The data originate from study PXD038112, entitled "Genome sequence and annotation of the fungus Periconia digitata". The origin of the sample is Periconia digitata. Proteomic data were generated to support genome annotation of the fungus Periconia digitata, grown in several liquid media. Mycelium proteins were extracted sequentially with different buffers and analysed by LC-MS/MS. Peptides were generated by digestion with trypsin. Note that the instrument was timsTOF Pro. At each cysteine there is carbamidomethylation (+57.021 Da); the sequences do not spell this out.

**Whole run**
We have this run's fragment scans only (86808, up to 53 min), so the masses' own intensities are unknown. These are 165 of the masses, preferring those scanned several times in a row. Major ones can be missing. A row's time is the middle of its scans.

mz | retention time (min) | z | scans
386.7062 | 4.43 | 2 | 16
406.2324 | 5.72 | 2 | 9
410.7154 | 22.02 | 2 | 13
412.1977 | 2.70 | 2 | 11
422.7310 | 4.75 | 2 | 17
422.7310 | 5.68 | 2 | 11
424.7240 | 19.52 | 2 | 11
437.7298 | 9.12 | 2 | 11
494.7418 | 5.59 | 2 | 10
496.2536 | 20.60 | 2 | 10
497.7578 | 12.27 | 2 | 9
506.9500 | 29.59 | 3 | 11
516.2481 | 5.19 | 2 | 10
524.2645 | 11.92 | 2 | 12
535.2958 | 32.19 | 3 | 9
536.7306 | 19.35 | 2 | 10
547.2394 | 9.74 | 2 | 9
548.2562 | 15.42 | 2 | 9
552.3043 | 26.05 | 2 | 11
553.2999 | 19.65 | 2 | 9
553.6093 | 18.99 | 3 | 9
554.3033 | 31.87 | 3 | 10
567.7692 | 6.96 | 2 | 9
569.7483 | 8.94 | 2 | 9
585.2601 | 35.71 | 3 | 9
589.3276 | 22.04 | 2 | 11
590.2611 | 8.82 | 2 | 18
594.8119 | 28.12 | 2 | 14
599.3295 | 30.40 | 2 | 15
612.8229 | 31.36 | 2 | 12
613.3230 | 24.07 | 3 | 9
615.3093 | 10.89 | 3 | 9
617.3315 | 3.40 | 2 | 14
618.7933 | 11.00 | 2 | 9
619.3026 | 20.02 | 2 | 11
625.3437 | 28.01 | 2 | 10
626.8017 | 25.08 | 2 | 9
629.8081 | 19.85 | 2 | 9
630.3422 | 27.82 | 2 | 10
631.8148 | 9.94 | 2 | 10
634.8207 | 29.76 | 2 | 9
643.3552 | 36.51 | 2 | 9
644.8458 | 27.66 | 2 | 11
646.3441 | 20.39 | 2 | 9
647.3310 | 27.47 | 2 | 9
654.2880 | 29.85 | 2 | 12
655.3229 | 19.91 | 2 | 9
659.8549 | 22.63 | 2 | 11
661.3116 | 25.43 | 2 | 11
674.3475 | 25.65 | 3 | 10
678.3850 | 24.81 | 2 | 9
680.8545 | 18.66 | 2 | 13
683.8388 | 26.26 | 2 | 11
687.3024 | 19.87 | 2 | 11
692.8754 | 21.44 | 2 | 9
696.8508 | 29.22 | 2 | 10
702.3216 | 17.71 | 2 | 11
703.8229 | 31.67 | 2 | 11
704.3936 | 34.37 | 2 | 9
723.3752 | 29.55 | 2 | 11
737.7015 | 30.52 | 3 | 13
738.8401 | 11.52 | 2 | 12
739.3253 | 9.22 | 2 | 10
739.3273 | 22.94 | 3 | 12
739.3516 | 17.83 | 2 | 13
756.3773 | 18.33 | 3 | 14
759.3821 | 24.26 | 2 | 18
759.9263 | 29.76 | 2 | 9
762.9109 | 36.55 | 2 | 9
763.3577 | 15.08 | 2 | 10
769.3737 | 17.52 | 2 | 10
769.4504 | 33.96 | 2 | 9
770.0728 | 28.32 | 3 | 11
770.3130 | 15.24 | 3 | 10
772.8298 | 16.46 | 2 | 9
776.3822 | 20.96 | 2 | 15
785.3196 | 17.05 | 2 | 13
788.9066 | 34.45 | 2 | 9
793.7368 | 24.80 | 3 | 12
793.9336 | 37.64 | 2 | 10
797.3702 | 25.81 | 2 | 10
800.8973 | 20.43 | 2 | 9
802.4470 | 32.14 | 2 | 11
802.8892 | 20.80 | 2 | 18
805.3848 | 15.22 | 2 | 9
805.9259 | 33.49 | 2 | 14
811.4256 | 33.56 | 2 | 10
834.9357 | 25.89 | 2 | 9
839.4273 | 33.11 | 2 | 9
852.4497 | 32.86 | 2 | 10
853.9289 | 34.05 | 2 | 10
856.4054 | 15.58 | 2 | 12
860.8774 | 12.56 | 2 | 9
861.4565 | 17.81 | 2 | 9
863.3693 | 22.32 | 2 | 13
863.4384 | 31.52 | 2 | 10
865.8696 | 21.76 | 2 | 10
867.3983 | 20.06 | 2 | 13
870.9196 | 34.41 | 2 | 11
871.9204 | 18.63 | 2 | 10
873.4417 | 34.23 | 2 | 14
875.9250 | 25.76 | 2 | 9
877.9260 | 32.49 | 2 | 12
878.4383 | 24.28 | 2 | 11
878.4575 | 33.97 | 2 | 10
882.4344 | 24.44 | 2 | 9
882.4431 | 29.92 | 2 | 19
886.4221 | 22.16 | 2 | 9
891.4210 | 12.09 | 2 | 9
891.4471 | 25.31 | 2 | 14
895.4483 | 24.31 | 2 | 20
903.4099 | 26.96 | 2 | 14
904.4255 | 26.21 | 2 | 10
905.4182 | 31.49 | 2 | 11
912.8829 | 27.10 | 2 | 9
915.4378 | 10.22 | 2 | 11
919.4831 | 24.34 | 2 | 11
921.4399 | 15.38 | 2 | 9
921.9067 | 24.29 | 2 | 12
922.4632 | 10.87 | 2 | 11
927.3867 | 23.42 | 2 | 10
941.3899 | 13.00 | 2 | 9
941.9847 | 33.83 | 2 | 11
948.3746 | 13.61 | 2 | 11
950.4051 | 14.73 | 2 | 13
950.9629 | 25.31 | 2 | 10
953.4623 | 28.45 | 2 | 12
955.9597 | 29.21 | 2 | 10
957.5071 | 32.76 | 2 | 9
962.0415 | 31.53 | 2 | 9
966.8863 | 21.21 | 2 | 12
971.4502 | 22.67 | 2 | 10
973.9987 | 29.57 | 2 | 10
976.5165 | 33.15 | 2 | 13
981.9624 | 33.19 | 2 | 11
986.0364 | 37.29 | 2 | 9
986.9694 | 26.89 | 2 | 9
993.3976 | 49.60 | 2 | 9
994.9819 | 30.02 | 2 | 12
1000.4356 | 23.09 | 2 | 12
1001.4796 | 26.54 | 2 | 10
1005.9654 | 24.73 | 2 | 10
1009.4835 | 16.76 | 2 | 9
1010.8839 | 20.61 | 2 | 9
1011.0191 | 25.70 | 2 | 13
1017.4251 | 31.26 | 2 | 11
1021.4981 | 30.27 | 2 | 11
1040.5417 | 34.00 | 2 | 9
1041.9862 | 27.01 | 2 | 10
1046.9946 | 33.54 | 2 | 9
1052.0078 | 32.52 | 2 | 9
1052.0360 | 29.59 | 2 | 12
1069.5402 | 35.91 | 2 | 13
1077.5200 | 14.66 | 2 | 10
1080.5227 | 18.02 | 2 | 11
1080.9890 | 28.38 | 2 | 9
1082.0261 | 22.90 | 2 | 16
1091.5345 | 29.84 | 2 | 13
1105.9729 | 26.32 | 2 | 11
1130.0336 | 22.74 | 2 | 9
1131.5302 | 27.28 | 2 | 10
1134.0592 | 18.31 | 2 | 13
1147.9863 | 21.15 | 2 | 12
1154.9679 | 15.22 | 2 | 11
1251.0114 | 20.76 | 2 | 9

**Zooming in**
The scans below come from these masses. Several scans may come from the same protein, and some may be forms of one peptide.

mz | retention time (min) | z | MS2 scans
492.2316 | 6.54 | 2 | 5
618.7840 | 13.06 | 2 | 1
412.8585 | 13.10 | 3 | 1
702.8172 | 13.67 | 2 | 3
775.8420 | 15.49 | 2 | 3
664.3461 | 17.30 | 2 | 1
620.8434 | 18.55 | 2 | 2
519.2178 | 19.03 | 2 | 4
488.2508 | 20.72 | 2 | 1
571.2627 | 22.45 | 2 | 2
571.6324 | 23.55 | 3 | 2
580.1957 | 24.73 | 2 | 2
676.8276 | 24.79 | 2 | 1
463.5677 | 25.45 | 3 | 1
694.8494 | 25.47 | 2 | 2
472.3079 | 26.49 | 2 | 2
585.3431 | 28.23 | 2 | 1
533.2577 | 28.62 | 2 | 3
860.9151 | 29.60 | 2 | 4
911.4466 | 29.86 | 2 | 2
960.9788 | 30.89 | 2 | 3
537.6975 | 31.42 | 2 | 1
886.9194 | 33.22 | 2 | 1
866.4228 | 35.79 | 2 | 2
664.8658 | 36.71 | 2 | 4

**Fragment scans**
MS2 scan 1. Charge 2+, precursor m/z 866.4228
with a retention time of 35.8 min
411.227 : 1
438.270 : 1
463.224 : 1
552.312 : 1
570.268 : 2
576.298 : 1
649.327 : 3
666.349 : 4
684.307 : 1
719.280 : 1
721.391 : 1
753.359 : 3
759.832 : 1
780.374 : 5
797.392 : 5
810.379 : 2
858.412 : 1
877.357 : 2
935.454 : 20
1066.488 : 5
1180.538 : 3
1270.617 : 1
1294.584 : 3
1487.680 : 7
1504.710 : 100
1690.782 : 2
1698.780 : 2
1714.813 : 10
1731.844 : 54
Call: LNPLNNMPFDLSNSR
Estimated confidence: highly likely
Protein: Holocytochrome c-type synthase (PDIGIT_LOCUS13563, A0A9W4XYT1)
Peak identities: 438.270 is b4, 463.224 is y4, 552.312 is b5, 570.268 is int PLNNM, 649.327 is b6-NH3, 666.349 is b6, 780.374 is b7-NH3, 797.392 is b7, 935.454 is y8, 1066.488 is y9, 1180.538 is y10, 1294.584 is y11, 1487.680 is y13-NH3, 1504.710 is y13, 1731.844 is p

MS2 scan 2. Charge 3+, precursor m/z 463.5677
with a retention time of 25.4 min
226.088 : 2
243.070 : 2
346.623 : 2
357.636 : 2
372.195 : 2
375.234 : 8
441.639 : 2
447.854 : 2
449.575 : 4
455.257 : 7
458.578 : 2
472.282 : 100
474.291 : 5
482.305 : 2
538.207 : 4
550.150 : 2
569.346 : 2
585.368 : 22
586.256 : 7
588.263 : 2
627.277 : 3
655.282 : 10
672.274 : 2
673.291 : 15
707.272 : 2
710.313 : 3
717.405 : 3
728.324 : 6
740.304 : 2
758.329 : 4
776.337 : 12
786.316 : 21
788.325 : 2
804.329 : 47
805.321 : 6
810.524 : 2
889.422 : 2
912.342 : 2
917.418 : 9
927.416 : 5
Call: YHVGESMLPSIR
Estimated confidence: highly likely
Protein: FAD/NAD(P)-binding domain-containing protein (PDIGIT_LOCUS13731, A0A9W4XWA4)
Peak identities: 372.195 is a3, 375.234 is y3, 455.257 is y4-NH3, 472.282 is y4, 585.368 is y5, 586.256 is b5, 655.282 is b6-H2O, 673.291 is b6, 776.337 is a7, 786.316 is b7-H2O, 804.329 is b7, 889.422 is a8, 917.418 is b8

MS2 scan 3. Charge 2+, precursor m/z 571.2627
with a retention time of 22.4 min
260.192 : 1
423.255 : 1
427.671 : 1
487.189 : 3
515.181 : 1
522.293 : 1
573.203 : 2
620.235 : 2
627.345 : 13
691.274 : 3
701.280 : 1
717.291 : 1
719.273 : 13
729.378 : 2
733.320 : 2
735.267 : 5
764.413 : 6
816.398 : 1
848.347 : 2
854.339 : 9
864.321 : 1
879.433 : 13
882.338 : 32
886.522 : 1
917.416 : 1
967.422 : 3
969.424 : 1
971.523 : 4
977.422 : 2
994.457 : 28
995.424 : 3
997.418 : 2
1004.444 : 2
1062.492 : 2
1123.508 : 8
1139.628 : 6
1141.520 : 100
Call: FDDHGFYIK
Estimated confidence: almost certain
Protein: FAD/NAD(P)-binding domain-containing protein (PDIGIT_LOCUS13731, A0A9W4XWA4)
Peak identities: 260.192 is y2, 423.255 is y3, 487.189 is a4, 515.181 is b4, 627.345 is y5, 691.274 is a6, 701.280 is b6-H2O, 719.273 is b6, 764.413 is y6, 854.339 is a7, 864.321 is b7-H2O, 879.433 is y7, 882.338 is b7, 967.422 is a8, 977.422 is b8-H2O, 994.457 is y8, 995.424 is b8, 1141.520 is p

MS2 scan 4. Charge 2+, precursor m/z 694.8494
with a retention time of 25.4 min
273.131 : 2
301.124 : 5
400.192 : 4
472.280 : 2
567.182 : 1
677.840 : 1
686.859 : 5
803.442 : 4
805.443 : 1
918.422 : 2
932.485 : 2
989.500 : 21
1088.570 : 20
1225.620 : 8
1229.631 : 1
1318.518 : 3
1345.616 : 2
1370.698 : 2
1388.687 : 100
Call: YHVGESMLPSIR
Estimated confidence: almost certain
Protein: FAD/NAD(P)-binding domain-containing protein (PDIGIT_LOCUS13731, A0A9W4XWA4)
Peak identities: 273.131 is a2, 301.124 is b2, 400.192 is b3, 472.280 is y4, 803.442 is y7, 932.485 is y8, 989.500 is y9, 1088.570 is y10, 1225.620 is y11, 1388.687 is p

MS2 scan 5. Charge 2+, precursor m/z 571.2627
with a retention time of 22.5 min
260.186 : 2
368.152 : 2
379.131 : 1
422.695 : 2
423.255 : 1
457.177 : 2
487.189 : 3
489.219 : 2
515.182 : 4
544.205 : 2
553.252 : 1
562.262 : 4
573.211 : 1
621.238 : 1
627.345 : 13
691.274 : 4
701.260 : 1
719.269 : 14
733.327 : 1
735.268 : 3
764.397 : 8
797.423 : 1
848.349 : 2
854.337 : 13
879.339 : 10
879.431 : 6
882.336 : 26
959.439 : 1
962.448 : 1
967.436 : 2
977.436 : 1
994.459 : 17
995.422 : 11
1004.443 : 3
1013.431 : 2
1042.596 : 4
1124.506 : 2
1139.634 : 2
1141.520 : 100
Same precursor as scan 3 and at about the same time. The peaks in common include scan 3's b6, b7, b8, y3, y5, y6, y7 and y8.
Call: FDDHGFYIK
Estimated confidence: almost certain
Protein: FAD/NAD(P)-binding domain-containing protein (PDIGIT_LOCUS13731, A0A9W4XWA4)
Peak identities: 423.255 is y3, 457.177 is int DHGF, 487.189 is a4, 489.219 is b8-H2O++, 515.182 is b4, 562.262 is p-H2O++, 627.345 is y5, 691.274 is a6, 701.260 is b6-H2O, 719.269 is b6, 764.397 is y6, 854.337 is a7, 879.431 is y7, 882.336 is b7, 977.436 is y8-NH3, 994.459 is y8, 995.422 is b8, 1141.520 is p

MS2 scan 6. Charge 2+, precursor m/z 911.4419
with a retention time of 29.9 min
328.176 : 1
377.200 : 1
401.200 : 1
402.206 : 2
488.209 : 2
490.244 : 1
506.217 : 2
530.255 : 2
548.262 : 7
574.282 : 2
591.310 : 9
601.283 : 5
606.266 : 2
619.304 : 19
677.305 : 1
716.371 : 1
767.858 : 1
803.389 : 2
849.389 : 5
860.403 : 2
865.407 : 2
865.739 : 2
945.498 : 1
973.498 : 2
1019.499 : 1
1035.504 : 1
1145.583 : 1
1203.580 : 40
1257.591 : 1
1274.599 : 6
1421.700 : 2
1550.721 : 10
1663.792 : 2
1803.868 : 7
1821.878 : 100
Call: TGIEFAPSGLTAANDTEK
Estimated confidence: almost certain
Protein: FAD/NAD(P)-binding domain-containing protein (PDIGIT_LOCUS13731, A0A9W4XWA4)
Peak identities: 377.200 is y3, 401.200 is b4, 530.255 is b5-H2O, 548.262 is b5, 591.310 is a6, 601.283 is b6-H2O, 606.266 is y5, 619.304 is b6, 677.305 is y6, 716.371 is b7, 803.389 is b8, 849.389 is y8, 860.403 is b9, 945.498 is a10, 973.498 is b10, 1019.499 is y10, 1145.583 is b12, 1203.580 is y12, 1257.591 is y13-NH3, 1274.599 is y13, 1421.700 is y14, 1550.721 is y15, 1663.792 is y16, 1821.878 is p

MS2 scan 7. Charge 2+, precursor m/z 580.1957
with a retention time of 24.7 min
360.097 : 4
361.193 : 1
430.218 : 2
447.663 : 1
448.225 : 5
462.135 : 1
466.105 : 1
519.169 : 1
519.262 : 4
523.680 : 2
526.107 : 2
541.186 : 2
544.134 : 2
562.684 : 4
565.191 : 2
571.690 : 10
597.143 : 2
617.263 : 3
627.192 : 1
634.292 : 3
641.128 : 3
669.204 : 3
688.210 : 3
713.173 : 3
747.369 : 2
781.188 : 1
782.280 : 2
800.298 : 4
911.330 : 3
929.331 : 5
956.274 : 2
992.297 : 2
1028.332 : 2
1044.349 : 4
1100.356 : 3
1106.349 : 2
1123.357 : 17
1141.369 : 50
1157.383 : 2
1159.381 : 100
Call: unassigned

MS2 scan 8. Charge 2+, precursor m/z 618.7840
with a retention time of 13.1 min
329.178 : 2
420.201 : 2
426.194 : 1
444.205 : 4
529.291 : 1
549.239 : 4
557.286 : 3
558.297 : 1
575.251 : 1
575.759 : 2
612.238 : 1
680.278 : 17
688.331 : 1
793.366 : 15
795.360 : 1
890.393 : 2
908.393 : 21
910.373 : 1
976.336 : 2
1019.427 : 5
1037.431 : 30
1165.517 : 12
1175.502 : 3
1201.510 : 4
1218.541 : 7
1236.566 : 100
Call: AKEDIMENMR
Estimated confidence: almost certain
Protein: FAD/NAD(P)-binding domain-containing protein (PDIGIT_LOCUS13731, A0A9W4XWA4)
Peak identities: 329.178 is b3, 420.201 is y3, 426.194 is b4-H2O, 444.205 is b4, 529.291 is a5, 549.239 is y4, 557.286 is b5, 680.278 is y5, 688.331 is b6, 793.366 is y6, 890.393 is y7-H2O, 908.393 is y7, 1019.427 is y8-H2O, 1037.431 is y8, 1165.517 is y9, 1236.566 is p

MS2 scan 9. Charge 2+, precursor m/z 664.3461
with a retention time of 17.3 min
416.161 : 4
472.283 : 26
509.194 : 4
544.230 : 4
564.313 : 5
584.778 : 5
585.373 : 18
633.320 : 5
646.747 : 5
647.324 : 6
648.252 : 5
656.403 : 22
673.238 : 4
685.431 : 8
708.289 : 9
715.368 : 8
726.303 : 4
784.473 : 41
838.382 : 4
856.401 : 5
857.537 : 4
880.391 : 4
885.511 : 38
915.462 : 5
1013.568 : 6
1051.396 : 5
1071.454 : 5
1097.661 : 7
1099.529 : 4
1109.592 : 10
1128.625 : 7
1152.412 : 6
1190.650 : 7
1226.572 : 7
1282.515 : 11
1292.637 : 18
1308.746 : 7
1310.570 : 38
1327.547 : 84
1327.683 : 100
Call: AENQTQALPLSR
Estimated confidence: almost certain
Protein: Holocytochrome c-type synthase (PDIGIT_LOCUS13563, A0A9W4XYT1)
Peak identities: 472.283 is y4, 544.230 is b5, 564.313 is y10++, 585.373 is y5, 656.403 is y6, 726.303 is b7-NH3, 784.473 is y7, 856.401 is b8, 885.511 is y8, 1013.568 is y9, 1109.592 is y10-H2O, 1327.683 is p

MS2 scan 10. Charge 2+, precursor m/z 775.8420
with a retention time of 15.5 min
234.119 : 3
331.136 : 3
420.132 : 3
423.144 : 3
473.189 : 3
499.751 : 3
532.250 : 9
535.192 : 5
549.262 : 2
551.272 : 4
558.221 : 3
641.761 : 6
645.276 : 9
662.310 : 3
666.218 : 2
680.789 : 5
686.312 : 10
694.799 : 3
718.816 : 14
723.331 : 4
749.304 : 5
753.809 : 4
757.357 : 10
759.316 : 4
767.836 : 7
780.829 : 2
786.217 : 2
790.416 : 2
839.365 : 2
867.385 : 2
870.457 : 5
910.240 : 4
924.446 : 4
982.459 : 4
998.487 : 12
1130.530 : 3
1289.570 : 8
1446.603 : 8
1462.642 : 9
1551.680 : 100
Call: NFCMGALAHSNNSK
Estimated confidence: almost certain
Protein: FAD/NAD(P)-binding domain-containing protein (PDIGIT_LOCUS13731, A0A9W4XWA4)
Peak identities: 420.132 is int CMGA, 499.751 is y10++, 549.262 is y5, 686.312 is y6, 718.816 is y13++, 757.357 is y7, 870.457 is y8, 924.446 is y9-NH3, 998.487 is y10, 1289.570 is y12

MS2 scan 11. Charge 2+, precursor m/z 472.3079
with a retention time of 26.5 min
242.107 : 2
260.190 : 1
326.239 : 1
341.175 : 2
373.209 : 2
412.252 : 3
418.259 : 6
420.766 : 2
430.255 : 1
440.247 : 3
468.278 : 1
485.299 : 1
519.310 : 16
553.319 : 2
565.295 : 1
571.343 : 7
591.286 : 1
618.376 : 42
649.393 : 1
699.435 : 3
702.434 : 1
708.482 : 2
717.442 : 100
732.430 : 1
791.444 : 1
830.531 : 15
Call: LIVVTSALK
Estimated confidence: almost certain
Protein: FAD/NAD(P)-binding domain-containing protein (PDIGIT_LOCUS13731, A0A9W4XWA4)
Peak identities: 260.190 is y2, 326.239 is b3, 418.259 is y4, 519.310 is y5, 618.376 is y6, 699.435 is y7-H2O, 717.442 is y7, 830.531 is y8

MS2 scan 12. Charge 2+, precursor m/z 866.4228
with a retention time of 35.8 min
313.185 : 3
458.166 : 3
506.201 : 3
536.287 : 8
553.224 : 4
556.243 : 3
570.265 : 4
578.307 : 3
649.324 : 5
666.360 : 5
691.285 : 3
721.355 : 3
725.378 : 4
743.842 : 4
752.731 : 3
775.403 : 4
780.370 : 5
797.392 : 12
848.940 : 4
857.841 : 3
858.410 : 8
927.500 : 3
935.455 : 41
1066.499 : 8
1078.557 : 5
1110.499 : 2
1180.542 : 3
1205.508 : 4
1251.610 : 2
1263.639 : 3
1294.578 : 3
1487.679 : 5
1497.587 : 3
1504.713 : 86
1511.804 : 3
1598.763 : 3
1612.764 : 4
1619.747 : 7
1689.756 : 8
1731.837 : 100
The same precursor as scan 1 and at about the same time. The peaks in common include that scan's b6, b7, y8, y9, y10, y11 and y13.
Call: LNPLNNMPFDLSNSR
Estimated confidence: highly likely
Protein: Holocytochrome c-type synthase (PDIGIT_LOCUS13563, A0A9W4XYT1)
Peak identities: 570.265 is int PLNNM, 649.324 is b6-NH3, 666.360 is b6, 780.370 is b7-NH3, 797.392 is b7, 935.455 is y8, 1066.499 is y9, 1180.542 is y10, 1251.610 is b11-H2O, 1294.578 is y11, 1487.679 is y13-NH3, 1504.713 is y13, 1731.837 is p

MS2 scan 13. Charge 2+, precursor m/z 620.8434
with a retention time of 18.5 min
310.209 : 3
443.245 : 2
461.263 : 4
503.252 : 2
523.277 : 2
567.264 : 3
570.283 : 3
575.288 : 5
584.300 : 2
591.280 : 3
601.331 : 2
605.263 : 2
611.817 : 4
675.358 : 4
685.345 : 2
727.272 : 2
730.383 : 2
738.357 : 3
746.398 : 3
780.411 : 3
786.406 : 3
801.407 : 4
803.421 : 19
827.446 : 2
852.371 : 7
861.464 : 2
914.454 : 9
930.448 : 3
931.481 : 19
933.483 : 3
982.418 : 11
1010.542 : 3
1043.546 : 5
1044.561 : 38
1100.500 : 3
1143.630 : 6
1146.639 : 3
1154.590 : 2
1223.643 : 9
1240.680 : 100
Call: PVIQGAVDVNTK
Estimated confidence: almost certain
Protein: FAD/NAD(P)-binding domain-containing protein (PDIGIT_LOCUS13731, A0A9W4XWA4)
Peak identities: 310.209 is b3, 461.263 is y4, 675.358 is y6, 746.398 is y7, 780.411 is b8, 786.406 is y8-NH3, 803.421 is y8, 861.464 is b9-H2O, 914.454 is y9-NH3, 931.481 is y9, 1044.561 is y10, 1143.630 is y11, 1240.680 is p

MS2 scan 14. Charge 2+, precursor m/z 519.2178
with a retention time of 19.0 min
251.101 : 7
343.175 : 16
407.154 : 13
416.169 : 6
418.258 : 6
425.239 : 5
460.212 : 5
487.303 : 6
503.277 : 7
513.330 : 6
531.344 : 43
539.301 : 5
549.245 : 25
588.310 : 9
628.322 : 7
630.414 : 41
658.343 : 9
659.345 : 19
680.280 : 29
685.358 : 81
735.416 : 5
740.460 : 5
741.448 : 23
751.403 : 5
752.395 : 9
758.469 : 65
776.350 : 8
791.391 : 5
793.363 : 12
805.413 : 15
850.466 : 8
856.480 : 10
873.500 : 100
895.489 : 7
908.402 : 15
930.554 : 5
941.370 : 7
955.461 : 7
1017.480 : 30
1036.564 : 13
Relative to scan 8, this peptide measures about 199.13 Da lighter. The peaks in common include scan 8's y4, y5, y6 and y7.
Call: EDIMENMR
Estimated confidence: highly likely
Protein: FAD/NAD(P)-binding domain-containing protein (PDIGIT_LOCUS13731, A0A9W4XWA4)
Peak identities: 549.245 is y4, 680.280 is y5, 776.350 is y6-NH3, 793.363 is y6, 908.402 is y7

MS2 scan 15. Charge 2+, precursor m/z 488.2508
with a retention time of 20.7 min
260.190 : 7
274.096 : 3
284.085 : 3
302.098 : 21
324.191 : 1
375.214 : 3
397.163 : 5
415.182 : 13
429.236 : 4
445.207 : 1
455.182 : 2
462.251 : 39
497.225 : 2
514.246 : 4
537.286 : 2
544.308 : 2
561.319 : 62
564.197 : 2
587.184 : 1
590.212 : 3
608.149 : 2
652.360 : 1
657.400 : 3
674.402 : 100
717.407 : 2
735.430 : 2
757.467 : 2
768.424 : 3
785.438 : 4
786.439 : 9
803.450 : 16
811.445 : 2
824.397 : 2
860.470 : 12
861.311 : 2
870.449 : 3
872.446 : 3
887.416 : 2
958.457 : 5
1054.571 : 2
Call: DGELVSDIK
Estimated confidence: almost certain
Protein: FAD/NAD(P)-binding domain-containing protein (PDIGIT_LOCUS13731, A0A9W4XWA4)
Peak identities: 284.085 is b3-H2O, 302.098 is b3, 397.163 is b4-H2O, 415.182 is b4, 462.251 is y4, 514.246 is b5, 544.308 is y5-NH3, 561.319 is y5, 674.402 is y6, 785.438 is y7-H2O, 786.439 is y7-NH3, 803.450 is y7, 860.470 is y8

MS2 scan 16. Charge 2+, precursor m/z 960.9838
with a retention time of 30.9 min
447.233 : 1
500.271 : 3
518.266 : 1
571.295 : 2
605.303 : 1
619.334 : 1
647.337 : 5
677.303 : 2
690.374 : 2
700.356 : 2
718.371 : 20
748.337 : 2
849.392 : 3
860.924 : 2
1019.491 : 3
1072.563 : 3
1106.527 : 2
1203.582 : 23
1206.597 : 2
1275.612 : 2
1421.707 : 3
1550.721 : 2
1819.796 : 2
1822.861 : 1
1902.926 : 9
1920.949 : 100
Relative to scan 6, this peptide measures about 99.08 Da heavier. Recurring here: that scan's y6, y8, y10, y12, y14 and y15. Moved by the same mass: scan 6's b4 to 500.271 (b5 here), b5 to 647.337 (b6 here), b6 to 718.371 (b7 here), b10 to 1072.563 (b11 here).
Call: VTGIEFAPSGLTAANDTEK
Estimated confidence: highly likely
Protein: FAD/NAD(P)-binding domain-containing protein (PDIGIT_LOCUS13731, A0A9W4XWA4)
Peak identities: 500.271 is b5, 647.337 is b6, 677.303 is y6, 690.374 is a7, 700.356 is b7-H2O, 718.371 is b7, 748.337 is y7, 849.392 is y8, 860.924 is y17++, 1019.491 is y10, 1072.563 is b11, 1106.527 is y11, 1203.582 is y12, 1421.707 is y14, 1550.721 is y15, 1920.949 is p

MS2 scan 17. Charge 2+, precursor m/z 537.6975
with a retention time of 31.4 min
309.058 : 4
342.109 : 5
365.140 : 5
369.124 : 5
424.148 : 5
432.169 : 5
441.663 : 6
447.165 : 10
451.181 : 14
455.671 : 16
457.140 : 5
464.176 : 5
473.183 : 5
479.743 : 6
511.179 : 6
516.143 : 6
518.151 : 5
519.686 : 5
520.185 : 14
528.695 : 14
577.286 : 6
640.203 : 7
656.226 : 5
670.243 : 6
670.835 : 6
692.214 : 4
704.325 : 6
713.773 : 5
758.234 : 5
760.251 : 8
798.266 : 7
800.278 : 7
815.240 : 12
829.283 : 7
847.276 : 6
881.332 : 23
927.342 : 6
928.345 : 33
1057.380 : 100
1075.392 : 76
Call: unassigned

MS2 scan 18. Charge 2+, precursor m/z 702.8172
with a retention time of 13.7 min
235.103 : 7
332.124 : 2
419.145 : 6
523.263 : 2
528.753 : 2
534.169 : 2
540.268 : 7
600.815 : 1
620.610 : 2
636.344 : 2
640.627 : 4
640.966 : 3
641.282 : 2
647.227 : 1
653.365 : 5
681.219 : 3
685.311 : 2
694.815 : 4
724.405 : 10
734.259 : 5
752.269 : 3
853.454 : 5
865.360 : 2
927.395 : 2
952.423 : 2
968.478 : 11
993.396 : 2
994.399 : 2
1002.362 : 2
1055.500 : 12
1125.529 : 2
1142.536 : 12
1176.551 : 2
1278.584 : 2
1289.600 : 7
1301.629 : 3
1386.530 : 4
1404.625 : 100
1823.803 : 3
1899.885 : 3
Call: DFSSDEALQQHK
Estimated confidence: almost certain
Protein: C2H2-type domain-containing protein (PDIGIT_LOCUS15590, A0A9W4USR6)
Peak identities: 235.103 is a2, 332.124 is b3-H2O, 419.145 is b4-H2O, 523.263 is y4-NH3, 534.169 is b5-H2O, 636.344 is y5-NH3, 653.365 is y5, 681.219 is b6, 724.405 is y6, 734.259 is b7-H2O, 752.269 is b7, 853.454 is y7, 865.360 is b8, 968.478 is y8, 993.396 is b9, 994.399 is b9 isotope, 1055.500 is y9, 1125.529 is y10-NH3, 1142.536 is y10, 1289.600 is y11, 1404.625 is p

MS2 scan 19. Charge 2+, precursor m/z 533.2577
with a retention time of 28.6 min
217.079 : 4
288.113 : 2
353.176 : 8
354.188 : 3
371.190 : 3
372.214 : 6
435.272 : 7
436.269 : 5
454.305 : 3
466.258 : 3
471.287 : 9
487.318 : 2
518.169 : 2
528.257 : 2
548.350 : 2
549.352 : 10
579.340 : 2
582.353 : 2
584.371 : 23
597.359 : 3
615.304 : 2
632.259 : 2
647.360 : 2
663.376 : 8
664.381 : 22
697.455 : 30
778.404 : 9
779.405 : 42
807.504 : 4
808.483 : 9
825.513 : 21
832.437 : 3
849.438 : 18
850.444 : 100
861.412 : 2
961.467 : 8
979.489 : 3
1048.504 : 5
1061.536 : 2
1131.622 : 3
Call: SEADDILFR
Estimated confidence: highly likely
Protein: FAD/NAD(P)-binding domain-containing protein (PDIGIT_LOCUS13731, A0A9W4XWA4)
Peak identities: 217.079 is b2, 288.113 is b3, 435.272 is y3, 518.169 is b5, 548.350 is y4, 663.376 is y5, 778.404 is y6, 849.438 is y7, 961.467 is y8-NH3

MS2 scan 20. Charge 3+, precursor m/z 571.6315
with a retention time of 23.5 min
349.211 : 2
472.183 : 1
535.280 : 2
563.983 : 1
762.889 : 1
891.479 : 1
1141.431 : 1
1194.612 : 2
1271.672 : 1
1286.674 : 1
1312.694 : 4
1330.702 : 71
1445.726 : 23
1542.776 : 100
Call: GLPDPGRPTSVTWTTK
Estimated confidence: highly likely
Protein: FAD/NAD(P)-binding domain-containing protein (PDIGIT_LOCUS13731, A0A9W4XWA4)
Peak identities: 349.211 is y3, 535.280 is y4, 762.889 is y14-H2O++, 891.479 is b9, 1312.694 is y12-H2O, 1330.702 is y12, 1445.726 is y13, 1542.776 is y14

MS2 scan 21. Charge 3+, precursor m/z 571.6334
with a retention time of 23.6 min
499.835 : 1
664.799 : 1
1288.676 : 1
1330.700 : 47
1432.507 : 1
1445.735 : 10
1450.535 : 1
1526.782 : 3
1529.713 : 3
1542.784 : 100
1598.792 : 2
The same precursor as scan 20 and at about the same time. The peaks in common include that scan's y12, y13 and y14.
Call: GLPDPGRPTSVTWTTK
Estimated confidence: about even
Protein: FAD/NAD(P)-binding domain-containing protein (PDIGIT_LOCUS13731, A0A9W4XWA4), if the peptide is right
Peak identities: 1330.700 is y12, 1445.735 is y13, 1542.784 is y14

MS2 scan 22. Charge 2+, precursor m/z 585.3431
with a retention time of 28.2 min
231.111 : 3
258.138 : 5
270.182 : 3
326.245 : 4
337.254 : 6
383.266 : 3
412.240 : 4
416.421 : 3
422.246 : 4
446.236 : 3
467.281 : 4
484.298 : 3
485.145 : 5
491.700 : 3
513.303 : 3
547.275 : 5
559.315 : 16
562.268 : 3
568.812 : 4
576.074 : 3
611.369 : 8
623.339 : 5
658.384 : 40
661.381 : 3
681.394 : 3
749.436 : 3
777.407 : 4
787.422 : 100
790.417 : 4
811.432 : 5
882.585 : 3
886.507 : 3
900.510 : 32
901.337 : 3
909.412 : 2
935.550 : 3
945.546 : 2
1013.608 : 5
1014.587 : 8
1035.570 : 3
Call: GVLIEVSPTVR
Estimated confidence: almost certain
Protein: Nucleolar essential protein 1 (PDIGIT_LOCUS11990, A0A9W4XNW1)
Peak identities: 270.182 is b3, 383.266 is b4, 559.315 is y5, 611.369 is b6, 658.384 is y6, 787.422 is y7, 900.510 is y8, 1013.608 is y9

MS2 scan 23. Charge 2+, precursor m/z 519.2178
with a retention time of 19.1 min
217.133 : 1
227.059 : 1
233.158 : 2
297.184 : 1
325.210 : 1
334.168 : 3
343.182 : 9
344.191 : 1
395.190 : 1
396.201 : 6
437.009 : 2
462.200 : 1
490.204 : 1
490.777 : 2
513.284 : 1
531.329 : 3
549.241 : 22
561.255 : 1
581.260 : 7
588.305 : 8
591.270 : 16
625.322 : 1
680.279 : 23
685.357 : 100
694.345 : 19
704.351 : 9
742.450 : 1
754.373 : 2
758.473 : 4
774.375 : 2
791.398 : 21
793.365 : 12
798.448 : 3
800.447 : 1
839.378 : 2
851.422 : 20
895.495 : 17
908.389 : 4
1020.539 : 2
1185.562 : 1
The same precursor as scan 14 and at about the same time. The peaks in common include that scan's y4, y5, y6 and y7.
Call: EDIMENMR
Estimated confidence: almost certain
Protein: FAD/NAD(P)-binding domain-containing protein (PDIGIT_LOCUS13731, A0A9W4XWA4)
Peak identities: 549.241 is y4, 680.279 is y5, 793.365 is y6, 908.389 is y7

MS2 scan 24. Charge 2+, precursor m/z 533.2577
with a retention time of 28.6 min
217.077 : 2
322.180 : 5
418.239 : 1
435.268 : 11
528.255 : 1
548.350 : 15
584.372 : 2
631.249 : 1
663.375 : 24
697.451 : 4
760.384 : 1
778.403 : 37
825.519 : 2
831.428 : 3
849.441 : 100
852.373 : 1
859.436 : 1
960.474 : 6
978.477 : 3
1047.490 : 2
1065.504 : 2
Same precursor as scan 19 and at about the same time. Shared peaks include that scan's b2, y3, y4, y5, y6 and y7.
Call: SEADDILFR
Estimated confidence: almost certain
Protein: FAD/NAD(P)-binding domain-containing protein (PDIGIT_LOCUS13731, A0A9W4XWA4)
Peak identities: 217.077 is b2, 322.180 is y2, 418.239 is y3-NH3, 435.268 is y3, 548.350 is y4, 631.249 is b6, 663.375 is y5, 760.384 is y6-H2O, 778.403 is y6, 831.428 is y7-H2O, 849.441 is y7, 960.474 is y8-H2O, 978.477 is y8, 1065.504 is p

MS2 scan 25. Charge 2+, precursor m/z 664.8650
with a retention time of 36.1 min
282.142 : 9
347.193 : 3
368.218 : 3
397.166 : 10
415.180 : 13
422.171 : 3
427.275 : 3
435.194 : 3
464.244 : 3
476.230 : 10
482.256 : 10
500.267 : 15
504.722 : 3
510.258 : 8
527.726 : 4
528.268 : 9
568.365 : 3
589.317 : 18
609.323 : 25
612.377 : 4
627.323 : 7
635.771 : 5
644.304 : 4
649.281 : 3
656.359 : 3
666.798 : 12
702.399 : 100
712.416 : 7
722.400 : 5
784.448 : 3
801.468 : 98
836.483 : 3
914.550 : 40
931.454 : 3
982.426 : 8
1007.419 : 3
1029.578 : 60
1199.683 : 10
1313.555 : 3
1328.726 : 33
Call: EGIDIVLLEAEK
Estimated confidence: almost certain
Protein: FAD/NAD(P)-binding domain-containing protein (PDIGIT_LOCUS13731, A0A9W4XWA4)
Peak identities: 282.142 is b3-H2O, 347.193 is y3, 397.166 is b4-H2O, 415.180 is b4, 476.230 is y4, 500.267 is a5, 510.258 is b5-H2O, 528.268 is b5, 589.317 is y5, 609.323 is b6-H2O, 656.359 is p-NH3++, 702.399 is y6, 722.400 is b7-H2O, 784.448 is y7-NH3, 801.468 is y7, 914.550 is y8, 1029.578 is y9, 1199.683 is y11, 1328.726 is p

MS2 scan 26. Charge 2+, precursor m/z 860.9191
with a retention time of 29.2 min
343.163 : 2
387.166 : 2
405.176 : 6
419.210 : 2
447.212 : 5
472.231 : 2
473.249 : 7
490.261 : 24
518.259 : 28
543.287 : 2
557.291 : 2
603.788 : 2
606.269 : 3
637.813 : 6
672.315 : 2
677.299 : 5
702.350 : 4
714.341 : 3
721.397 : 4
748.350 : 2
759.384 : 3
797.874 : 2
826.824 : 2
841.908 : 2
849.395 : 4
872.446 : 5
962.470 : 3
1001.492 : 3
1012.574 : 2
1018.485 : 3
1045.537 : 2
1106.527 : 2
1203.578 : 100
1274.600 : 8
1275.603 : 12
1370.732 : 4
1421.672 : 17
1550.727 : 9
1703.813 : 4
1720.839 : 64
Against scan 6, the neutral mass is about 101.05 Da lighter. Shared peaks include scan 6's y5, y6, y8, y12, y13, y14 and y15. Moved by the same mass: scan 6's b6 to 518.259 (b5 here), b8 to 702.350 (b7 here), b10 to 872.446 (b9 here).
Call: GIEFAPSGLTAANDTEK
Estimated confidence: almost certain
Protein: FAD/NAD(P)-binding domain-containing protein (PDIGIT_LOCUS13731, A0A9W4XWA4)
Peak identities: 490.261 is a5, 518.259 is b5, 606.269 is y5, 637.813 is y13++, 677.299 is y6, 702.350 is b7, 748.350 is y7, 849.395 is y8, 872.446 is b9, 962.470 is y9, 1001.492 is y10-H2O, 1106.527 is y11, 1203.578 is y12, 1274.600 is y13, 1275.603 is y13 isotope, 1421.672 is y14, 1550.727 is y15, 1720.839 is p

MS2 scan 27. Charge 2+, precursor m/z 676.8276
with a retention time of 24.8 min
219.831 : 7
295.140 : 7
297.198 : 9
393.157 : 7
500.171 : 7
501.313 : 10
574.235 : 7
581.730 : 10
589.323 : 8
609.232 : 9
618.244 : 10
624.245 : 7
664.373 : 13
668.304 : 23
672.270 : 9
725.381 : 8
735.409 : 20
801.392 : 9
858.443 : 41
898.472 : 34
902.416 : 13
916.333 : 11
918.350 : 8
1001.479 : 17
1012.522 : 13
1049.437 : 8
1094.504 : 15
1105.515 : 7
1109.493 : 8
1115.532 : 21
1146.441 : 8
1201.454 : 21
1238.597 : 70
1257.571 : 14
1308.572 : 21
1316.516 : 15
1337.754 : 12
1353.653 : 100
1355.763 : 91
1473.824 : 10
Call: GGPENYAYNVIR
Estimated confidence: almost certain
Protein: FAD/NAD(P)-binding domain-containing protein (PDIGIT_LOCUS13731, A0A9W4XWA4)
Peak identities: 501.313 is y4, 618.244 is b6, 664.373 is y5, 668.304 is p-NH3++, 672.270 is b7-NH3, 735.409 is y6, 898.472 is y7, 1012.522 is y8, 1238.597 is y10

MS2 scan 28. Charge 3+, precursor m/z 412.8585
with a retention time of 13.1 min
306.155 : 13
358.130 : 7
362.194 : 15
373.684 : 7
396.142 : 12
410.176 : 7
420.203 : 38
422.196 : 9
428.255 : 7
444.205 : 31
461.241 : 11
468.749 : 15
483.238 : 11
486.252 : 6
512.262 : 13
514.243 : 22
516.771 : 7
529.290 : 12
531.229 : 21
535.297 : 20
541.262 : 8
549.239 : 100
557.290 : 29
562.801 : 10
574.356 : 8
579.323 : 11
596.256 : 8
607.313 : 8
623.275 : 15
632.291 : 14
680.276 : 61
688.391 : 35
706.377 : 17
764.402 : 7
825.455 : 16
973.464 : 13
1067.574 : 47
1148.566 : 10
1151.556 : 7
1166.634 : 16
The same neutral mass as scan 8, at another charge and at about the same time. Shared peaks include scan 8's b4, b5, y3, y4 and y5.
Call: AKEDIMENMR
Estimated confidence: almost certain
Protein: FAD/NAD(P)-binding domain-containing protein (PDIGIT_LOCUS13731, A0A9W4XWA4)
Peak identities: 306.155 is y2, 420.203 is y3, 444.205 is b4, 486.252 is int KEDI, 529.290 is a5, 531.229 is y4-H2O, 549.239 is y4, 557.290 is b5, 680.276 is y5
Probable co-eluting peptide: AVLEHNLVGASK [z=3] - 688.391 is y7, 825.455 is y8, 1067.574 is y10, 1166.634 is y11

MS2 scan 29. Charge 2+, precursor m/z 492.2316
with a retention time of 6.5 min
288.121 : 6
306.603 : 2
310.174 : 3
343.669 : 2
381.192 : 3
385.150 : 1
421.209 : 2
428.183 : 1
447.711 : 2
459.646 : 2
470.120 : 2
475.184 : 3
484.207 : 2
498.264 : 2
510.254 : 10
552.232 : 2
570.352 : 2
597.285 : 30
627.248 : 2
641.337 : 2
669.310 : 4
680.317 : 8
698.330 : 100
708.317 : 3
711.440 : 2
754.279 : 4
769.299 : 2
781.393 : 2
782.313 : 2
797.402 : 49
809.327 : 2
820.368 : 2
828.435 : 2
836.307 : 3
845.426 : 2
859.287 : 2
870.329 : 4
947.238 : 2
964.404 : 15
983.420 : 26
Call: GEVTSAEYK
Estimated confidence: almost certain
Protein: FAD/NAD(P)-binding domain-containing protein (PDIGIT_LOCUS13731, A0A9W4XWA4)
Peak identities: 310.174 is y2, 421.209 is y3-H2O, 510.254 is y4, 597.285 is y5, 680.317 is y6-H2O, 698.330 is y6, 797.402 is y7

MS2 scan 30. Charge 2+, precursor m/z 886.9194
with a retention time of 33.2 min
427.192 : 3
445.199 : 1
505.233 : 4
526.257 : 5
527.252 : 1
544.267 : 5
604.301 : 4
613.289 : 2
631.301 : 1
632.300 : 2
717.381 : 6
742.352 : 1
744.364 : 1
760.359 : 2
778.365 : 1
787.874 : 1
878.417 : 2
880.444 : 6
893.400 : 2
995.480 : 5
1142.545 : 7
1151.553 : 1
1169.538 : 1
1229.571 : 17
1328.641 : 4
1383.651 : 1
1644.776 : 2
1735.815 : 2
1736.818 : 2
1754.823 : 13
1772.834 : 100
Call: AGASGTVSFDYLVDASGR
Estimated confidence: almost certain
Protein: FAD/NAD(P)-binding domain-containing protein (PDIGIT_LOCUS13731, A0A9W4XWA4)
Peak identities: 427.192 is b6-H2O, 445.199 is b6, 505.233 is y5, 526.257 is b7-H2O, 544.267 is b7, 604.301 is y6, 613.289 is b8-H2O, 631.301 is b8, 717.381 is y7, 760.359 is b9-H2O, 778.365 is b9, 878.417 is p-NH3++, 880.444 is y8, 893.400 is b10, 995.480 is y9, 1142.545 is y10, 1169.538 is b12, 1229.571 is y11, 1328.641 is y12, 1383.651 is b14, 1644.776 is y16, 1772.834 is p

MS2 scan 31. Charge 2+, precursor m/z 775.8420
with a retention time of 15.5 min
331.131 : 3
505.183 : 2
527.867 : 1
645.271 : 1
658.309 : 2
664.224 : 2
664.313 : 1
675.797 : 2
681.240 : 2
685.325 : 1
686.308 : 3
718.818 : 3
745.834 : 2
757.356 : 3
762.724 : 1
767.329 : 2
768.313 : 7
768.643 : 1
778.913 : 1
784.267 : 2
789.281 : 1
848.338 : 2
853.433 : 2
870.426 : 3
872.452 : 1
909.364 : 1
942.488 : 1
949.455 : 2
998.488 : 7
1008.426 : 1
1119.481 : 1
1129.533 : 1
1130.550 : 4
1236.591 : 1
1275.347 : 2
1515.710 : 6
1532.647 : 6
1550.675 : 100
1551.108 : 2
The same precursor as scan 10 and at about the same time. The peaks in common include that scan's y6, y7, y10 and y13++.
Call: NFCMGALAHSNNSK
Estimated confidence: highly likely
Protein: FAD/NAD(P)-binding domain-containing protein (PDIGIT_LOCUS13731, A0A9W4XWA4)
Peak identities: 645.271 is y12++, 664.224 is b6-NH3, 681.240 is b6, 686.308 is y6, 718.818 is y13++, 757.356 is y7, 767.329 is p-NH3++, 848.338 is b8-NH3, 870.426 is y8, 998.488 is y10, 1129.533 is y11, 1550.675 is p

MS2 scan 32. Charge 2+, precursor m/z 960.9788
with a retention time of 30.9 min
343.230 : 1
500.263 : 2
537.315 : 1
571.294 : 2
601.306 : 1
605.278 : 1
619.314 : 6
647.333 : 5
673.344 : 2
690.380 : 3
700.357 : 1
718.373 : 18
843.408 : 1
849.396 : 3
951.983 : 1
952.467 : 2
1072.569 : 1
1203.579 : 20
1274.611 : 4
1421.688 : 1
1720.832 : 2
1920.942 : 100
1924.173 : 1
Same precursor as scan 16 and at about the same time. The peaks in common include that scan's b5, b6, b7, b11, y8, y12 and y14.
Call: VTGIEFAPSGLTAANDTEK
Estimated confidence: highly likely
Protein: FAD/NAD(P)-binding domain-containing protein (PDIGIT_LOCUS13731, A0A9W4XWA4)
Peak identities: 500.263 is b5, 647.333 is b6, 690.380 is a7, 700.357 is b7-H2O, 718.373 is b7, 849.396 is y8, 951.983 is p-H2O++, 952.467 is p-NH3++, 1072.569 is b11, 1203.579 is y12, 1274.611 is y13, 1421.688 is y14, 1720.832 is y17, 1920.942 is p

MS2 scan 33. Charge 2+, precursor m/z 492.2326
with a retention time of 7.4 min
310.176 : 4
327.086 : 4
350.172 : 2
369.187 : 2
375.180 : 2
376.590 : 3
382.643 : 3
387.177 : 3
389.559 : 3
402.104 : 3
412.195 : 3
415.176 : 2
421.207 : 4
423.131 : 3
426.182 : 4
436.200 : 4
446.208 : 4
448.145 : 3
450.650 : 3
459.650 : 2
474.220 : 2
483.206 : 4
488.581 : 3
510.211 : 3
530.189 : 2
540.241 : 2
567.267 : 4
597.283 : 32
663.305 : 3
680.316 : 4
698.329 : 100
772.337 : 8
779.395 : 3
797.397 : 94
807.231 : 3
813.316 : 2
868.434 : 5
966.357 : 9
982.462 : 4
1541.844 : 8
Same precursor as scan 29. Shared peaks include that scan's y2, y5, y6 and y7.
Call: GEVTSAEYK
Estimated confidence: almost certain
Protein: FAD/NAD(P)-binding domain-containing protein (PDIGIT_LOCUS13731, A0A9W4XWA4)
Peak identities: 310.176 is y2, 421.207 is y3-H2O, 474.220 is b5, 597.283 is y5, 680.316 is y6-H2O, 698.329 is y6, 797.397 is y7

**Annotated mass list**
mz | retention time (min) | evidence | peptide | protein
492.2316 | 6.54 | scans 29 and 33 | GEVTSAEYK | FAD/NAD(P)-binding domain-containing protein (A0A9W4XWA4)
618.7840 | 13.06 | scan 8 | AKEDIMENMR | FAD/NAD(P)-binding domain-containing protein (A0A9W4XWA4)
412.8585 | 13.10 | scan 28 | AKEDIMENMR | FAD/NAD(P)-binding domain-containing protein (A0A9W4XWA4)
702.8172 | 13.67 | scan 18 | DFSSDEALQQHK | C2H2-type domain-containing protein (A0A9W4USR6)
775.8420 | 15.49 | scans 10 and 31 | NFCMGALAHSNNSK | FAD/NAD(P)-binding domain-containing protein (A0A9W4XWA4)
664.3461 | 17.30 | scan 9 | AENQTQALPLSR | Holocytochrome c-type synthase (A0A9W4XYT1)
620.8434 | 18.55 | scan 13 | PVIQGAVDVNTK | FAD/NAD(P)-binding domain-containing protein (A0A9W4XWA4)
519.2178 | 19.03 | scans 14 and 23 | EDIMENMR | FAD/NAD(P)-binding domain-containing protein (A0A9W4XWA4)
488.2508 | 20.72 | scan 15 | DGELVSDIK | FAD/NAD(P)-binding domain-containing protein (A0A9W4XWA4)
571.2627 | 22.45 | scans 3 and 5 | FDDHGFYIK | FAD/NAD(P)-binding domain-containing protein (A0A9W4XWA4)
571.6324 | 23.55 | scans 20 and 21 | GLPDPGRPTSVTWTTK | FAD/NAD(P)-binding domain-containing protein (A0A9W4XWA4)
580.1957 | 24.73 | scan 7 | unlabelled | -
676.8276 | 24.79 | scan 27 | GGPENYAYNVIR | FAD/NAD(P)-binding domain-containing protein (A0A9W4XWA4)
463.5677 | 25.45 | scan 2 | YHVGESMLPSIR | FAD/NAD(P)-binding domain-containing protein (A0A9W4XWA4)
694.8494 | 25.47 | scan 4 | YHVGESMLPSIR | FAD/NAD(P)-binding domain-containing protein (A0A9W4XWA4)
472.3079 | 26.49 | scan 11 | LIVVTSALK | FAD/NAD(P)-binding domain-containing protein (A0A9W4XWA4)
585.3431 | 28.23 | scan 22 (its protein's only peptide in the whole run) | GVLIEVSPTVR | Nucleolar essential protein 1 (A0A9W4XNW1) (rests on one peptide)
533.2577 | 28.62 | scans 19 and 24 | SEADDILFR | FAD/NAD(P)-binding domain-containing protein (A0A9W4XWA4)
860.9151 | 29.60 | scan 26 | GIEFAPSGLTAANDTEK | FAD/NAD(P)-binding domain-containing protein (A0A9W4XWA4)
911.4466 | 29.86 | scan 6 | TGIEFAPSGLTAANDTEK | FAD/NAD(P)-binding domain-containing protein (A0A9W4XWA4)
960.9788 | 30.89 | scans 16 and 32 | VTGIEFAPSGLTAANDTEK | FAD/NAD(P)-binding domain-containing protein (A0A9W4XWA4)
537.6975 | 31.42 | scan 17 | unlabelled | -
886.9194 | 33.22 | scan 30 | AGASGTVSFDYLVDASGR | FAD/NAD(P)-binding domain-containing protein (A0A9W4XWA4)
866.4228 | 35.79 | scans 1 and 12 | LNPLNNMPFDLSNSR | Holocytochrome c-type synthase (A0A9W4XYT1)
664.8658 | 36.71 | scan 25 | EGIDIVLLEAEK | FAD/NAD(P)-binding domain-containing protein (A0A9W4XWA4)

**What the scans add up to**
- Scans 1, 9 and 12: 2 peptides of Holocytochrome c-type synthase (PDIGIT_LOCUS13563, A0A9W4XYT1). These scans cover residues 86-112 of its 349 residues.
- Scans 2, 3, 4, 5, 6, 8, 10, 11, 13, 14, 15, 16, 19, 20, 23, 24, 25, 26, 27, 28, 29, 30, 31, 32 and 33: 17 peptides of FAD/NAD(P)-binding domain-containing protein (PDIGIT_LOCUS13731, A0A9W4XWA4). These scans cover residues 29-40, 44-55, 67-75, 96-116, 131-183, 292-300, 378-386, 413-424, 435-458 and 466-474 of its 537 residues. Scan 21 may belong here too.